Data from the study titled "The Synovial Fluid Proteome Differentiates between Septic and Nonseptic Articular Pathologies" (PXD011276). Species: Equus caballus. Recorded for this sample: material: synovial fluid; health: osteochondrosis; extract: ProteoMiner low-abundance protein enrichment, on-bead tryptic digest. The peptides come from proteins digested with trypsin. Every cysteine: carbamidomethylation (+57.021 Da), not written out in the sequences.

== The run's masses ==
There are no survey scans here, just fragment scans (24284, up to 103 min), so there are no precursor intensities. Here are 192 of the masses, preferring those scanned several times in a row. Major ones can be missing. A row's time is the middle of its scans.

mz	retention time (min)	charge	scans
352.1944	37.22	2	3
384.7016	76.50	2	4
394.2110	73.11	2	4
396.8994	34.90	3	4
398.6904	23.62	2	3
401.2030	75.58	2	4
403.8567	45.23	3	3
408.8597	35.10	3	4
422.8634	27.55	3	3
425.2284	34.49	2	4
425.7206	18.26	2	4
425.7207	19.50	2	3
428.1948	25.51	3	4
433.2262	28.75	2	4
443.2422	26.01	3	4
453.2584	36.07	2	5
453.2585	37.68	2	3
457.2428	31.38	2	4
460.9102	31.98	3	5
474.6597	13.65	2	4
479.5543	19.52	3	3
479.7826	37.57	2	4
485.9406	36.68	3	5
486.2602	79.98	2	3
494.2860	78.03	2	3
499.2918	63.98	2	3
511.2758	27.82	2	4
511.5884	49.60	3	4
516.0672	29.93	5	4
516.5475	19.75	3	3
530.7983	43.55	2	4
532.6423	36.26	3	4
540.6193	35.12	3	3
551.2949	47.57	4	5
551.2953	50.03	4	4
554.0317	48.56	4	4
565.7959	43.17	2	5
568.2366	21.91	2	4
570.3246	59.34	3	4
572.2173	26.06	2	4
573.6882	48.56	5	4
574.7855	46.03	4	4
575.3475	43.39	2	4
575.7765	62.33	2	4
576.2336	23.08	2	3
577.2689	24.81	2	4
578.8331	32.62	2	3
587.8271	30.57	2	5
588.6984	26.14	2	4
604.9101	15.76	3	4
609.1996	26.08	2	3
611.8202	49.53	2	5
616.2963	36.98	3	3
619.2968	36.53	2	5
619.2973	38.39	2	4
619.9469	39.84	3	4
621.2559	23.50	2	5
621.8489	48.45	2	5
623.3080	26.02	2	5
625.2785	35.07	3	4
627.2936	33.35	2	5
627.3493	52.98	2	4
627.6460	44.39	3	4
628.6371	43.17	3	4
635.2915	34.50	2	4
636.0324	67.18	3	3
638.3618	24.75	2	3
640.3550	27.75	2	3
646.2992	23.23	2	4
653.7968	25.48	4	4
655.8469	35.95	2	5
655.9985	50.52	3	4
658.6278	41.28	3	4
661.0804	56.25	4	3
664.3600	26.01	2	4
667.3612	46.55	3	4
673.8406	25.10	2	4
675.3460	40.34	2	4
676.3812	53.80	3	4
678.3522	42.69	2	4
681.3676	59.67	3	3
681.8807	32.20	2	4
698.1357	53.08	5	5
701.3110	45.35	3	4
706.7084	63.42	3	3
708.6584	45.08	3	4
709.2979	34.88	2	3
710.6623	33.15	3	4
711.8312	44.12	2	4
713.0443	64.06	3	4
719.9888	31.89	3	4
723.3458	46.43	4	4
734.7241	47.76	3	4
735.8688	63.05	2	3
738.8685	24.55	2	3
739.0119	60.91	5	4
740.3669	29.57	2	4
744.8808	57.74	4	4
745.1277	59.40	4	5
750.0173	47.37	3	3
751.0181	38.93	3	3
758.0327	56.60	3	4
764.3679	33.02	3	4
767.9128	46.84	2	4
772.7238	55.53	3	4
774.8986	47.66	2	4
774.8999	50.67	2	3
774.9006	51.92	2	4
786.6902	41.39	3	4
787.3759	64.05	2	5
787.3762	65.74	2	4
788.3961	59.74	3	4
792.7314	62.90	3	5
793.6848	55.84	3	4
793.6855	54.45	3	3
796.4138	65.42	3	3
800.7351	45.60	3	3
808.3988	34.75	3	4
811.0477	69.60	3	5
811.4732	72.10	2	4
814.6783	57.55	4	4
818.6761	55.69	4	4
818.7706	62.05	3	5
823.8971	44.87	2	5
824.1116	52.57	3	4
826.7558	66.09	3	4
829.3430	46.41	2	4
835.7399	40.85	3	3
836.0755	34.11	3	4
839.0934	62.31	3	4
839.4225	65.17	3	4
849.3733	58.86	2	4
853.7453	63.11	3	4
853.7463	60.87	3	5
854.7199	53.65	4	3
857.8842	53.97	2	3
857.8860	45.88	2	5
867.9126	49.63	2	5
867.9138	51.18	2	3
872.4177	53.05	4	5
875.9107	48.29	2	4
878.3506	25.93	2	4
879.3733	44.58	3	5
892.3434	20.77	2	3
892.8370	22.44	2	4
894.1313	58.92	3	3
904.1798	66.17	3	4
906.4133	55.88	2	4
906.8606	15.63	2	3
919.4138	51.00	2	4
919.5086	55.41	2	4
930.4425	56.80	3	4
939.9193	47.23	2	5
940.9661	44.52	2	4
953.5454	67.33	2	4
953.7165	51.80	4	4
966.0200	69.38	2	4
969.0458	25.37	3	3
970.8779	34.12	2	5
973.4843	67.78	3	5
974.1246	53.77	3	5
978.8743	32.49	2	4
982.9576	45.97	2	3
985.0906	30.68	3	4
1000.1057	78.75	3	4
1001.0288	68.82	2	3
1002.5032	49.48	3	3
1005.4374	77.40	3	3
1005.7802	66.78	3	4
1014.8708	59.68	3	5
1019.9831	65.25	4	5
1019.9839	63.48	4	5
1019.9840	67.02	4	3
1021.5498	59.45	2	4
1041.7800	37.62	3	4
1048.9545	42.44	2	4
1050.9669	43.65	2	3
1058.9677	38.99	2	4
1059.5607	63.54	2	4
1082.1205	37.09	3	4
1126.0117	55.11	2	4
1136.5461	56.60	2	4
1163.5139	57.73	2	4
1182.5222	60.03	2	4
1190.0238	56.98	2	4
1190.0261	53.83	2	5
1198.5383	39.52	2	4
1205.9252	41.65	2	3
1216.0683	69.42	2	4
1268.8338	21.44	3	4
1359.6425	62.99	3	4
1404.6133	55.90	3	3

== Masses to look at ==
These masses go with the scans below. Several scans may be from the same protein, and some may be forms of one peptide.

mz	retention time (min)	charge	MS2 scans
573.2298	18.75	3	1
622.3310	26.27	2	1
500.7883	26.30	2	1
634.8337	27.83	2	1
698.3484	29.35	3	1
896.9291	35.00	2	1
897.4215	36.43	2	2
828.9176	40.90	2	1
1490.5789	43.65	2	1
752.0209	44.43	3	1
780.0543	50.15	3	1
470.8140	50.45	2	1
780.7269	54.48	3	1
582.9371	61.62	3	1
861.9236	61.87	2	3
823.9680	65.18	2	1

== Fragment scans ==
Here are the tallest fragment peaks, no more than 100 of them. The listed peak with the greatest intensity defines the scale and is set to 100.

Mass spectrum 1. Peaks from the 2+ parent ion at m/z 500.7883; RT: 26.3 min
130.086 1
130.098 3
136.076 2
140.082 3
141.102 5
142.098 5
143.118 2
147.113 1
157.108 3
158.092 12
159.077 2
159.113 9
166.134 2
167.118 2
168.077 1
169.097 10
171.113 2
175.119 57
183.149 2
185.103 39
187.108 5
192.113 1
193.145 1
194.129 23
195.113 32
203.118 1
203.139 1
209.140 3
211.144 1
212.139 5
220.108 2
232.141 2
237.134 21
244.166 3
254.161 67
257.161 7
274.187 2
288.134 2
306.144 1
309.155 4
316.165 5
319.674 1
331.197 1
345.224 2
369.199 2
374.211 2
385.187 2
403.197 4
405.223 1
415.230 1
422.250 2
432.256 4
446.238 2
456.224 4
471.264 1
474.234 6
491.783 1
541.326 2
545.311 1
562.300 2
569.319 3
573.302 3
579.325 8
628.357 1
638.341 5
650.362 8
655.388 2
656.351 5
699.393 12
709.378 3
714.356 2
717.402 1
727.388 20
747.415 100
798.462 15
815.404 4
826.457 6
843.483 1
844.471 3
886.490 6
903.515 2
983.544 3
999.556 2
Peaks accounted for:
internal PA-CO 141.102
internal AV-CO 143.118
y1-H2O 157.108
y1-NH3 158.092
internal SA 159.077
internal PA 169.097
internal AV 171.113
y1 175.119
b4-NH3^2 203.118
b2-NH3 237.134
b2 254.161
y2-NH3 257.161
y2 274.187
internal AFS-H2O 288.134
internal AFS 306.144
internal PAF 316.165
b6-H2O^2 319.674
y3 345.224
y7^2 374.211
internal PAFS 403.197
b4-NH3 405.223
y4-NH3 415.230
b4 422.250
y4 432.256
internal PAFSA 474.234
prec-H2O^2 491.783
a5 541.326
y5-NH3 562.300
b5 569.319
internal PAFSAV 573.302
y5 579.325
a6 628.357
b6-H2O 638.341
y6 650.362
b6 656.351
a7 699.393
b7-H2O 709.378
b7 727.388
y7 747.415
a8 798.462
b8 826.457
y8-NH3 886.490
y8 903.515
Plausible peptides: {"PRPAFSAVR": 0.99}
From: Complement C1q subcomponent subunit A (C1QA, A0A9L0RPF6)

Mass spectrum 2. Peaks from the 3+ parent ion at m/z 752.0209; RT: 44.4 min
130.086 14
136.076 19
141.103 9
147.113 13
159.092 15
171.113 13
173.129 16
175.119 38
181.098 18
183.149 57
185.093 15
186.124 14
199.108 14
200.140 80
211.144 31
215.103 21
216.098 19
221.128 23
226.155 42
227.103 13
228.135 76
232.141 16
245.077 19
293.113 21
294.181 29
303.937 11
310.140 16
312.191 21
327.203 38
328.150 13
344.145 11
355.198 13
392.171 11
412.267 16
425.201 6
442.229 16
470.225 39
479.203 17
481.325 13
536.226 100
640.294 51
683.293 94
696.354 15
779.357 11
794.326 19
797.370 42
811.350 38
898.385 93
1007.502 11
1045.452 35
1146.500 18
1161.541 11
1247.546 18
Peaks accounted for:
internal PT-CO 171.113
y1 175.119
internal PT-H2O 181.098
internal PL-CO 183.149
internal PT 199.108
internal PL 211.144
internal SQ 216.098
b2 226.155
b4-NH3^2 227.103
y2 232.141
internal ED 245.077
internal PLT-H2O 294.181
internal PTE-H2O 310.140
internal PLT 312.191
a3 327.203
internal PTE 328.150
b3 355.198
y3 392.171
internal PTEP 425.201
a4 442.229
b4 470.225
y4 479.203
y5 536.226
y6 683.293
b7-H2O 779.357
y7-NH3 794.326
b7 797.370
y7 811.350
y8 898.385
b9 1007.502
y9 1045.452
y10 1146.500
y11 1247.546
Plausible peptides: {"PKEDPTEPLTTFSQFGSCGR": 0.99}
From: Factor VII-activating protease (HABP2, A0A5F5PJC3)

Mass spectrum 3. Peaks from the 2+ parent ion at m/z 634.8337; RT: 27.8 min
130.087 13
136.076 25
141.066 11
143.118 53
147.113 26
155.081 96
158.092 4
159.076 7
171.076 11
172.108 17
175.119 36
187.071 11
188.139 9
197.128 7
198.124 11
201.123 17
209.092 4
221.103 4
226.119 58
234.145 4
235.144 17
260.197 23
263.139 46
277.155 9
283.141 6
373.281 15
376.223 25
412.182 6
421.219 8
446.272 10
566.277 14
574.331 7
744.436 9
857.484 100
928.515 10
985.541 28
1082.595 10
Peaks accounted for:
y1-NH3 158.092
a2 159.076
y1 175.119
b2 187.071
internal PGA 226.119
b5 412.182
y4 446.272
y5 574.331
y7 744.436
y8 857.484
y9 928.515
y10 985.541
y11 1082.595
Plausible peptides: {"GEPGAP(ox)GIQTGIR": 0.90}
From: Complement C1q subcomponent subunit A (C1QA, A0A9L0RPF6)

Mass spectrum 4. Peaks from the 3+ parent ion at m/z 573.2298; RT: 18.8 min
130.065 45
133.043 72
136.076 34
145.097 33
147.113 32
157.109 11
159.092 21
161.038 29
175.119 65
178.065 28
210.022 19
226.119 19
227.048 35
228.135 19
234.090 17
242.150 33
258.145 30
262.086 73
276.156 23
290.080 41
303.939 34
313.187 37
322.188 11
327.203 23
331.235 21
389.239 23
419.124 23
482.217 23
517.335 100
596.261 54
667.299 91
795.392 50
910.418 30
Peaks accounted for:
imm C(cam) 133.043
y1-H2O 157.109
y1 175.119
a2 234.090
b2 262.086
y2 322.188
internal CEE 419.124
y3 482.217
y4 596.261
y5 667.299
y6 795.392
y7 910.418
Plausible peptides: {"TCCEEQDKANCFR": 0.99}
From: Afamin (AFM, F7B3I5)

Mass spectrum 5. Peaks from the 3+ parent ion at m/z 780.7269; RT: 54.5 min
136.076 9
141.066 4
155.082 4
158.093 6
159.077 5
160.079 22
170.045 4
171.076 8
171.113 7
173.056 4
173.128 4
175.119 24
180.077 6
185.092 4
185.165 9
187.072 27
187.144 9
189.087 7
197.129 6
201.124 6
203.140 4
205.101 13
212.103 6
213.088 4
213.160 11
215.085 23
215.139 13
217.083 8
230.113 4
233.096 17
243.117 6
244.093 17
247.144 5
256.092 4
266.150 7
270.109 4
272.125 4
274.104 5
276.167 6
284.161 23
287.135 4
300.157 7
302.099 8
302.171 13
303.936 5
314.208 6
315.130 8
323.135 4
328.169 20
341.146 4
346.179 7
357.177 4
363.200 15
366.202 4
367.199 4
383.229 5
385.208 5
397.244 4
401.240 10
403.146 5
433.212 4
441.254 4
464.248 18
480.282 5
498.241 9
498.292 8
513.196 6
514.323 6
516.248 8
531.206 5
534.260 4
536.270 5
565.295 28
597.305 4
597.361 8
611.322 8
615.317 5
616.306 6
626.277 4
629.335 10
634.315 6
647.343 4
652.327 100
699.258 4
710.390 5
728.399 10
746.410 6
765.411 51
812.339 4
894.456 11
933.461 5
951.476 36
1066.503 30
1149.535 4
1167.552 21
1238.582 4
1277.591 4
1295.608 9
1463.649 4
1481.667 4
Peaks accounted for:
y1-NH3 158.093
internal GE-CO 159.077
internal ST-H2O 171.076
internal LG 171.113
internal DG 173.056
internal IS-CO 173.128
y1 175.119
internal LV-CO 185.165
internal GE 187.072
internal TI-CO 187.144
internal ST 189.087
internal TI-H2O 197.129
internal IS 201.124
a2 205.101
internal GAT-H2O 212.103
internal LV 213.160
b2-H2O 215.085
internal TI 215.139
internal TD 217.083
internal GAT 230.113
b2 233.096
internal GEG 244.093
internal TDG-H2O 256.092
internal TDG 274.104
y2 276.167
internal TIS-H2O 284.161
internal LGE 300.157
internal DGE 302.099
internal TIS 302.171
internal TLV 314.208
internal GEGA 315.130
b3-H2O 328.169
b3 346.179
internal LGEG 357.177
y3 363.200
internal STLV 401.240
internal TDGE 403.146
b4 433.212
y4 464.248
b5-H2O 516.248
b5 534.260
y5 565.295
b6-H2O 629.335
y6-H2O 634.315
b6 647.343
y6 652.327
b7-H2O 728.399
b7 746.410
y7 765.411
y8 894.456
y9-H2O 933.461
y9 951.476
y10 1066.503
y11-H2O 1149.535
y11 1167.552
y12 1238.582
y13-H2O 1277.591
y13 1295.608
y15 1481.667
Plausible peptides: {"MTISTLVLGEGATDGEISTTSTR": 0.99}
From: Protein AMBP (AMBP, A0A5F5PEG5)

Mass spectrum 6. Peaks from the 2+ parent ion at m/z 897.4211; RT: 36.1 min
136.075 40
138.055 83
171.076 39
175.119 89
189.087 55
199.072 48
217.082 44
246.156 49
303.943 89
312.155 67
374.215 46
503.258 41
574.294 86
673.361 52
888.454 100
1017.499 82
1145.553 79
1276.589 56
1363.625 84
Peaks accounted for:
y1 175.119
a2 189.087
b2-H2O 199.072
b2 217.082
y2 246.156
b3-H2O 312.155
y3 374.215
y4 503.258
y5 574.294
y6 673.361
y8 888.454
y9 1017.499
y10 1145.553
y11 1276.589
y12 1363.625
Plausible peptides: {"DTLTSMQESQVAQ(deam)QAR": 0.70, "DTLTSMQESQVAQQ(deam)AR": 0.25}
The peaks do not settle the modification site.
From: Apolipoprotein C-III (APOC3, P0DN28)

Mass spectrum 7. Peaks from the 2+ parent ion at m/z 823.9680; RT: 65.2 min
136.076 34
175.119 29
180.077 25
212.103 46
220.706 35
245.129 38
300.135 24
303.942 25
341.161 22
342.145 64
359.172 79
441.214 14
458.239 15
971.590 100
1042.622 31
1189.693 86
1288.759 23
Peaks accounted for:
y1 175.119
b2 212.103
internal PF 245.129
b3-H2O 341.161
b3-NH3 342.145
b3 359.172
b4-NH3 441.214
b4 458.239
y9 971.590
y10 1042.622
y11 1189.693
y12 1288.759
Plausible peptides: {"NPFVFAPTLLTVATR": 0.90}
From: Afamin (AFM, F7B3I5)

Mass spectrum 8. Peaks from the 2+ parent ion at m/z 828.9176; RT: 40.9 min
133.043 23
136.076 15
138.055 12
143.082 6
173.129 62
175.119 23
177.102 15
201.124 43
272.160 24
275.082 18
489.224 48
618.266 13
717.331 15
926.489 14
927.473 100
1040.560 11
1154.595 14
Peaks accounted for:
imm C(cam) 133.043
internal AA 143.082
a2 173.129
y1 175.119
b2 201.124
b3 272.160
internal CN 275.082
y4 489.224
y5 618.266
y6 717.331
y8 927.473
y9 1040.560
y10 1154.595
Plausible peptides: {"TVAACNLPIVQ(deam)GPCR": 0.99}
From: Protein AMBP (AMBP, A0A5F5PEG5)

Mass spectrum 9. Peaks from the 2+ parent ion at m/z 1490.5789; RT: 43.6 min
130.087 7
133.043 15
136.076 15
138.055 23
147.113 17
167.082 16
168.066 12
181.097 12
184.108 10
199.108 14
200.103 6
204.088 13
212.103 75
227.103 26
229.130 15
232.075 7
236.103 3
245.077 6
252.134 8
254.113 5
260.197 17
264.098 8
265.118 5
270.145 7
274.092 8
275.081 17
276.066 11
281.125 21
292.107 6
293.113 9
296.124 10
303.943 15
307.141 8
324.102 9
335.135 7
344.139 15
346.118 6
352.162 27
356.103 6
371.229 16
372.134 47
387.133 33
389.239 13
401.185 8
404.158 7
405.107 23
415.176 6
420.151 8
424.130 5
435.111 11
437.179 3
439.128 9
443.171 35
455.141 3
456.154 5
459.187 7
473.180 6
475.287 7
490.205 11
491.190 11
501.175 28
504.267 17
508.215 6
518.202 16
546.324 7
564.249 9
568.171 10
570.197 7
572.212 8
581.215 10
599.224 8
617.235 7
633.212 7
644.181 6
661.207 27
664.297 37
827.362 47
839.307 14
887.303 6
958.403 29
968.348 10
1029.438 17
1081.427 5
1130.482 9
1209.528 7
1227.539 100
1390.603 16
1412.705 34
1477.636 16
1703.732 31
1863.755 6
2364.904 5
Peaks accounted for:
y1-NH3 130.087
imm C(cam) 133.043
imm Y 136.076
y1 147.113
internal PTA-H2O 252.134
b3-H2O 254.113
y2 260.197
internal PTA 270.145
internal NCA 346.118
y3-H2O 371.229
internal PNC 372.134
internal PEC 387.133
y3 389.239
internal PTAM 401.185
internal CDE 405.107
internal CNC 435.111
internal YCD 439.128
internal PNCA 443.171
internal MYC 455.141
internal PECN 501.175
y4 504.267
internal PTAMY 564.249
internal YCDE 568.171
b6-H2O 599.224
b6 617.235
internal PECNC 661.207
y5 664.297
y6 827.362
y7 958.403
y8 1029.438
y9 1130.482
y10-H2O 1209.528
y10 1227.539
y11 1390.603
y12 1477.636
y14 1703.732
y15 1863.755
Plausible peptides: {"SSPNCAPECNCPESYPTAMYCDELK": 0.99}
From: Lumican (LUM, A0A9L0T021)

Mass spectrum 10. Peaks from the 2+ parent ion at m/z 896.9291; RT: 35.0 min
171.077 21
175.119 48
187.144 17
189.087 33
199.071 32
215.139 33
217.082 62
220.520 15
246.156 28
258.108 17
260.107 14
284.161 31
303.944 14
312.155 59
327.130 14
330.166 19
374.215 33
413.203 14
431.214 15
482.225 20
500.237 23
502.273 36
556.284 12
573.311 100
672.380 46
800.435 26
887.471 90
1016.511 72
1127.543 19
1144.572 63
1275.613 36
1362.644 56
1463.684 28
Peaks accounted for:
y1 175.119
internal TL-CO 187.144
a2 189.087
b2-H2O 199.071
internal TL 215.139
b2 217.082
y2 246.156
internal QE 258.108
internal MQ 260.107
b3-H2O 312.155
b3 330.166
y3 374.215
b4-H2O 413.203
b4 431.214
b5-H2O 500.237
y4 502.273
y5-NH3 556.284
y5 573.311
y6 672.380
y7 800.435
y8 887.471
y9 1016.511
y10-NH3 1127.543
y10 1144.572
y11 1275.613
y12 1362.644
y13 1463.684
Plausible peptides: {"DTLTSMQESQVAQQAR": 0.99}
From: Apolipoprotein C-III (APOC3, P0DN28)

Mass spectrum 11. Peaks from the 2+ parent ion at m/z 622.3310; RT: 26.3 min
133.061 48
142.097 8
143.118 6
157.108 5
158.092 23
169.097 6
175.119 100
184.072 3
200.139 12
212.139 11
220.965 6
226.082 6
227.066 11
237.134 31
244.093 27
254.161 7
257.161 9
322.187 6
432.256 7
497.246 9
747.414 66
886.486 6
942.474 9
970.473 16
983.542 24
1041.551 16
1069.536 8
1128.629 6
Relative to scan 1, the neutral mass is about 243.09 Da heavier. The peaks in common include that scan's y1, y4 and y7. Shifted by that mass: scan 1's b2 to 497.246 (b4 here), b7 to 970.473 (b9 here), b8 to 1069.536 (b10 here).
Peaks accounted for:
y1-H2O 157.108
y1-NH3 158.092
internal PA 169.097
y1 175.119
b2-H2O 226.082
b2-NH3 227.066
b2 244.093
internal PR 254.161
y2-NH3 257.161
y4 432.256
b4 497.246
y7 747.414
y8-NH3 886.486
a9 942.474
b9 970.473
y9-NH3 983.542
a10 1041.551
b10 1069.536
y10 1128.629
Plausible peptides: {"DQPRPAFSAVR": 0.99}
From: Complement C1q subcomponent subunit A (C1QA, A0A9L0RPF6)

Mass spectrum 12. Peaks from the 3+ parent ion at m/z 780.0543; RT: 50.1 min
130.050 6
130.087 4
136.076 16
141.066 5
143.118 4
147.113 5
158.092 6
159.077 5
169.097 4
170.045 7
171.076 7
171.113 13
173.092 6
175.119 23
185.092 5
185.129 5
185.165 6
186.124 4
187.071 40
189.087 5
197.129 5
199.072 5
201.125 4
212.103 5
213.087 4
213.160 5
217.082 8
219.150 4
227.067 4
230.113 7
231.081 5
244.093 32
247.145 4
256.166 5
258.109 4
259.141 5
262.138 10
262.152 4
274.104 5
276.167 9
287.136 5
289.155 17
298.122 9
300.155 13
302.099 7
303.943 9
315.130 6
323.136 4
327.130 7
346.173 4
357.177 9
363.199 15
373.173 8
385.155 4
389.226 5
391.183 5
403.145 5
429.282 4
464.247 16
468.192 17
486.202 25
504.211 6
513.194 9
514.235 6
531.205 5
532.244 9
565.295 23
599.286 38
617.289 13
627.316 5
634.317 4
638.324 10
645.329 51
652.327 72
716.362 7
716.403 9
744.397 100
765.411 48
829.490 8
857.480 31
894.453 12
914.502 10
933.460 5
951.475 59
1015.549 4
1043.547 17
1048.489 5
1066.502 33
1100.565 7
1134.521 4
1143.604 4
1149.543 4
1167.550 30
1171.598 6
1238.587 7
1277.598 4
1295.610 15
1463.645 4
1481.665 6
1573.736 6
Peaks accounted for:
internal LG-CO 143.118
y1-NH3 158.092
internal GE-CO 159.077
internal ST-H2O 171.076
internal LG 171.113
internal AT 173.092
y1 175.119
internal LV-CO 185.165
internal GE 187.071
internal ST 189.087
internal T(-h2o)I 197.129
internal TD-H2O 199.072
internal IS 201.125
internal GAT-H2O 212.103
internal LV 213.160
internal TD 217.082
internal GAT 230.113
b2 231.081
internal GEG 244.093
internal EGA 258.109
y2-NH3 259.141
internal TDG 274.104
y2 276.167
internal LGE 300.155
internal DGE 302.099
internal GEGA 315.130
y3-NH3 346.173
internal LGEG 357.177
y3 363.199
internal TTST 391.183
internal TDGE 403.145
y4 464.247
b5-H2O 514.235
b5 532.244
y5 565.295
b6-H2O 627.316
y6-H2O 634.317
b6 645.329
y6 652.327
a7 716.403
b7 744.397
y7 765.411
a8 829.490
b8 857.480
y8 894.453
b9 914.502
y9-H2O 933.460
y9 951.475
a10 1015.549
b10 1043.547
y10-H2O 1048.489
y10 1066.502
b11 1100.565
a12 1143.604
y11-H2O 1149.543
y11 1167.550
b12 1171.598
y12 1238.587
y13-H2O 1277.598
y13 1295.610
y15 1481.665
b16 1573.736
Plausible peptides: {"M(ox)T(-h2o)ISTLVLGEGATDGEISTTSTR": 0.40, "M(ox)TIS(-h2o)TLVLGEGATDGEISTTSTR": 0.25, "M(ox)TIST(-h2o)LVLGEGATDGEISTTSTR": 0.20}
The peaks do not settle the modification site.
From: Protein AMBP (AMBP, A0A5F5PEG5)

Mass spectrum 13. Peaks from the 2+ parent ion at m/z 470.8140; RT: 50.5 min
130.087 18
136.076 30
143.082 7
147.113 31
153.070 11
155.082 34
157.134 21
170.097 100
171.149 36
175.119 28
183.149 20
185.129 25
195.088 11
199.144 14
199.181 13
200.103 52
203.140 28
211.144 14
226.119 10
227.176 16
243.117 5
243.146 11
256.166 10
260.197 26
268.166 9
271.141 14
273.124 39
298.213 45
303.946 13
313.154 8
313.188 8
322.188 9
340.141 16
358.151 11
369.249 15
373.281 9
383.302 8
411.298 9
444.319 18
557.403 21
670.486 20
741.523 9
Peaks accounted for:
y1-NH3 130.087
y1 147.113
b3 200.103
a4 243.146
internal AAL 256.166
y2 260.197
b4 271.141
internal ALL 298.213
internal GAAL 313.188
internal AALL 369.249
y3 373.281
internal LLAI 411.298
y4 444.319
y5 557.403
y6 670.486
y7 741.523
Plausible peptides: {"AGAALLAILK": 0.99}
From: Transcobalamin-2 (TCN2, A0A9L0TR27)

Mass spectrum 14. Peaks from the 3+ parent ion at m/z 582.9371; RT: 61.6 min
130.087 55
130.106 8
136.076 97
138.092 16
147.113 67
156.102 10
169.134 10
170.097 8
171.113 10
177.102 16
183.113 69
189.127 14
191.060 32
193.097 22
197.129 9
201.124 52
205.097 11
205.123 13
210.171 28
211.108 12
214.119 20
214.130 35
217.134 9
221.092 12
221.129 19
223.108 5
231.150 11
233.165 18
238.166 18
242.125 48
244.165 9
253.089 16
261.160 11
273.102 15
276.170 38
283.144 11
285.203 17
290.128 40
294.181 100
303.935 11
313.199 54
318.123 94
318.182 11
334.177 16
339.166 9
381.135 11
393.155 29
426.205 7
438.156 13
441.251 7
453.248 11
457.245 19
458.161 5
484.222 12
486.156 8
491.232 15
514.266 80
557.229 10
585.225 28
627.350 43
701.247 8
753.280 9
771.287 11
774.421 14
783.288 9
Peaks accounted for:
y1-NH3 130.087
imm Y 136.076
y1 147.113
y2-H2O 276.170
y2 294.181
internal FLG 318.182
internal LGY 334.177
b3 381.135
b4 438.156
y3 457.245
y4 514.266
a5 557.229
b5 585.225
y5 627.350
y6 774.421
b7-H2O 783.288
Plausible peptides: {"EVQGFESATFLGYFK plus an aluminium ion in place of three protons (+23.958 Da), site not determined": 0.90}
From: Gelsolin (GSN, Q28372)

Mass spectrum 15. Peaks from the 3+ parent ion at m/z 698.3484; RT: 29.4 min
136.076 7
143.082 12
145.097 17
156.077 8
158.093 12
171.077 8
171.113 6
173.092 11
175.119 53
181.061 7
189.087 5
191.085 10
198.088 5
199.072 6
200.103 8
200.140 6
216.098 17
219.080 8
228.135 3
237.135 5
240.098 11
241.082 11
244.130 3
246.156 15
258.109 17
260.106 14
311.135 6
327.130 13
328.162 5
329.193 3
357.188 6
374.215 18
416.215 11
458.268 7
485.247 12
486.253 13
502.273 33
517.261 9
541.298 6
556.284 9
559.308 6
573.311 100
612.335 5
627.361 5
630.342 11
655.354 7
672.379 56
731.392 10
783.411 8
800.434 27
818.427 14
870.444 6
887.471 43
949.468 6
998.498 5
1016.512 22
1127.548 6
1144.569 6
Relative to scan 10, the neutral mass is about 300.18 Da heavier. Recurring here: scan 10's y3, y4, y5, y6, y7, y8, y9 and y10. Moved by the same mass: that scan's b2 to 517.261 (b5 here), b3 to 630.342 (b6 here), b4 to 731.392 (b7 here).
Peaks accounted for:
a2 145.097
y1-NH3 158.093
internal TS-H2O 171.077
internal VA 171.113
b2 173.092
y1 175.119
internal TS 189.087
internal SM-CO 191.085
internal SQ-H2O 198.088
internal AQ 200.103
internal AK 200.140
internal SQ 216.098
internal SM 219.080
internal QV 228.135
internal QE-H2O 240.098
internal KD 244.130
y2 246.156
internal QE 258.109
internal MQ 260.106
internal AQQ 328.162
y3-NH3 357.188
y3 374.215
b4 416.215
y4-NH3 485.247
y4 502.273
b5 517.261
y5-NH3 556.284
y5 573.311
b6-H2O 612.335
b6 630.342
y6-NH3 655.354
y6 672.379
b7 731.392
y7-NH3 783.411
y7 800.434
b8 818.427
y8-NH3 870.444
y8 887.471
b9 949.468
y9-H2O 998.498
y9 1016.512
y10-NH3 1127.548
y10 1144.569
Plausible peptides: {"TAKDTLTSMQESQVAQQAR": 0.99}
From: Apolipoprotein C-III (APOC3, P0DN28)

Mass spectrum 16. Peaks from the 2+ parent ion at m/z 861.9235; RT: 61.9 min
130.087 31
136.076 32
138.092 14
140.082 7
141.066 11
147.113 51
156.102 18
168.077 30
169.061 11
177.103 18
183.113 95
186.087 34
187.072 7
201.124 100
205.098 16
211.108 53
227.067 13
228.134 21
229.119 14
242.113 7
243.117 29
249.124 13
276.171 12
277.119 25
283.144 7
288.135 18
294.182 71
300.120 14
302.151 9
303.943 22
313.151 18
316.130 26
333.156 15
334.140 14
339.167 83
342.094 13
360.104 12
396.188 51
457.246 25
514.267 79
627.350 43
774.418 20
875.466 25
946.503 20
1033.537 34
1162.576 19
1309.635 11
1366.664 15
Against scan 14, the neutral mass is about 23.96 Da lighter. The peaks in common include that scan's y1, y2, y3, y4, y5 and y6.
Peaks accounted for:
y1-NH3 130.087
imm Y 136.076
y1 147.113
internal GF-CO 177.103
internal QG 186.087
a2 201.124
internal GF 205.098
b2-H2O 211.108
internal VQ 228.134
b2 229.119
internal TF 249.124
y2-H2O 276.171
internal FE 277.119
y2 294.182
internal GFE-H2O 316.130
internal QGF 333.156
internal GFE 334.140
b3-H2O 339.167
b4-H2O 396.188
y3 457.246
y4 514.267
y5 627.350
y6 774.418
y7 875.466
y8 946.503
y9 1033.537
y10 1162.576
y11 1309.635
y12 1366.664
Plausible peptides: {"EVQGFESATFLGYFK": 0.99}
From: Gelsolin (GSN, Q28372)

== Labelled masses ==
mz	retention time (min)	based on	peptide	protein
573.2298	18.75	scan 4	TCCEEQDKANCFR	AFM
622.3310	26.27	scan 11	DQPRPAFSAVR	C1QA
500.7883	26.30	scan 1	PRPAFSAVR	C1QA
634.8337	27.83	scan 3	GEPGAP(ox)GIQTGIR	C1QA
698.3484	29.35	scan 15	TAKDTLTSMQESQVAQQAR	APOC3
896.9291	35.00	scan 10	DTLTSMQESQVAQQAR	APOC3
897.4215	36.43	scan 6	DTLTSMQESQVAQ(deam)QAR (site uncertain)	APOC3
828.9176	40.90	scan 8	TVAACNLPIVQ(deam)GPCR	AMBP
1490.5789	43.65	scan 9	SSPNCAPECNCPESYPTAMYCDELK	LUM
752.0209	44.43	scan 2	PKEDPTEPLTTFSQFGSCGR	HABP2
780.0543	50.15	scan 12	M(ox)T(-h2o)ISTLVLGEGATDGEISTTSTR (site uncertain)	AMBP
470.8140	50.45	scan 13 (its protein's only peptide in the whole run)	AGAALLAILK	TCN2 (rests on one peptide)
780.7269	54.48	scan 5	MTISTLVLGEGATDGEISTTSTR	AMBP
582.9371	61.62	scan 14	EVQGFESATFLGYFK with an aluminium ion in place of three protons (+23.958 Da) (unlocalised)	GSN
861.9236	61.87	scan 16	EVQGFESATFLGYFK	GSN
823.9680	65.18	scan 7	NPFVFAPTLLTVATR	AFM

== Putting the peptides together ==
- Scans 1, 3 and 11: 3 peptides of Complement C1q subcomponent subunit A (C1QA, A0A9L0RPF6). These scans cover residues 127-139 and 186-196 of its 318 residues.
- Scans 4 and 7: 2 peptides of Afamin (AFM, F7B3I5). These scans cover residues 170-184 and 191-203 of its 604 residues.
- Scans 5, 8 and 12: 2 peptides of Protein AMBP (AMBP, A0A5F5PEG5). These scans cover residues 63-85 and 283-297 of its 352 residues.
- Scans 6, 10 and 15: 2 peptides of Apolipoprotein C-III (APOC3, P0DN28). These scans cover residues 40-58 of its 97 residues.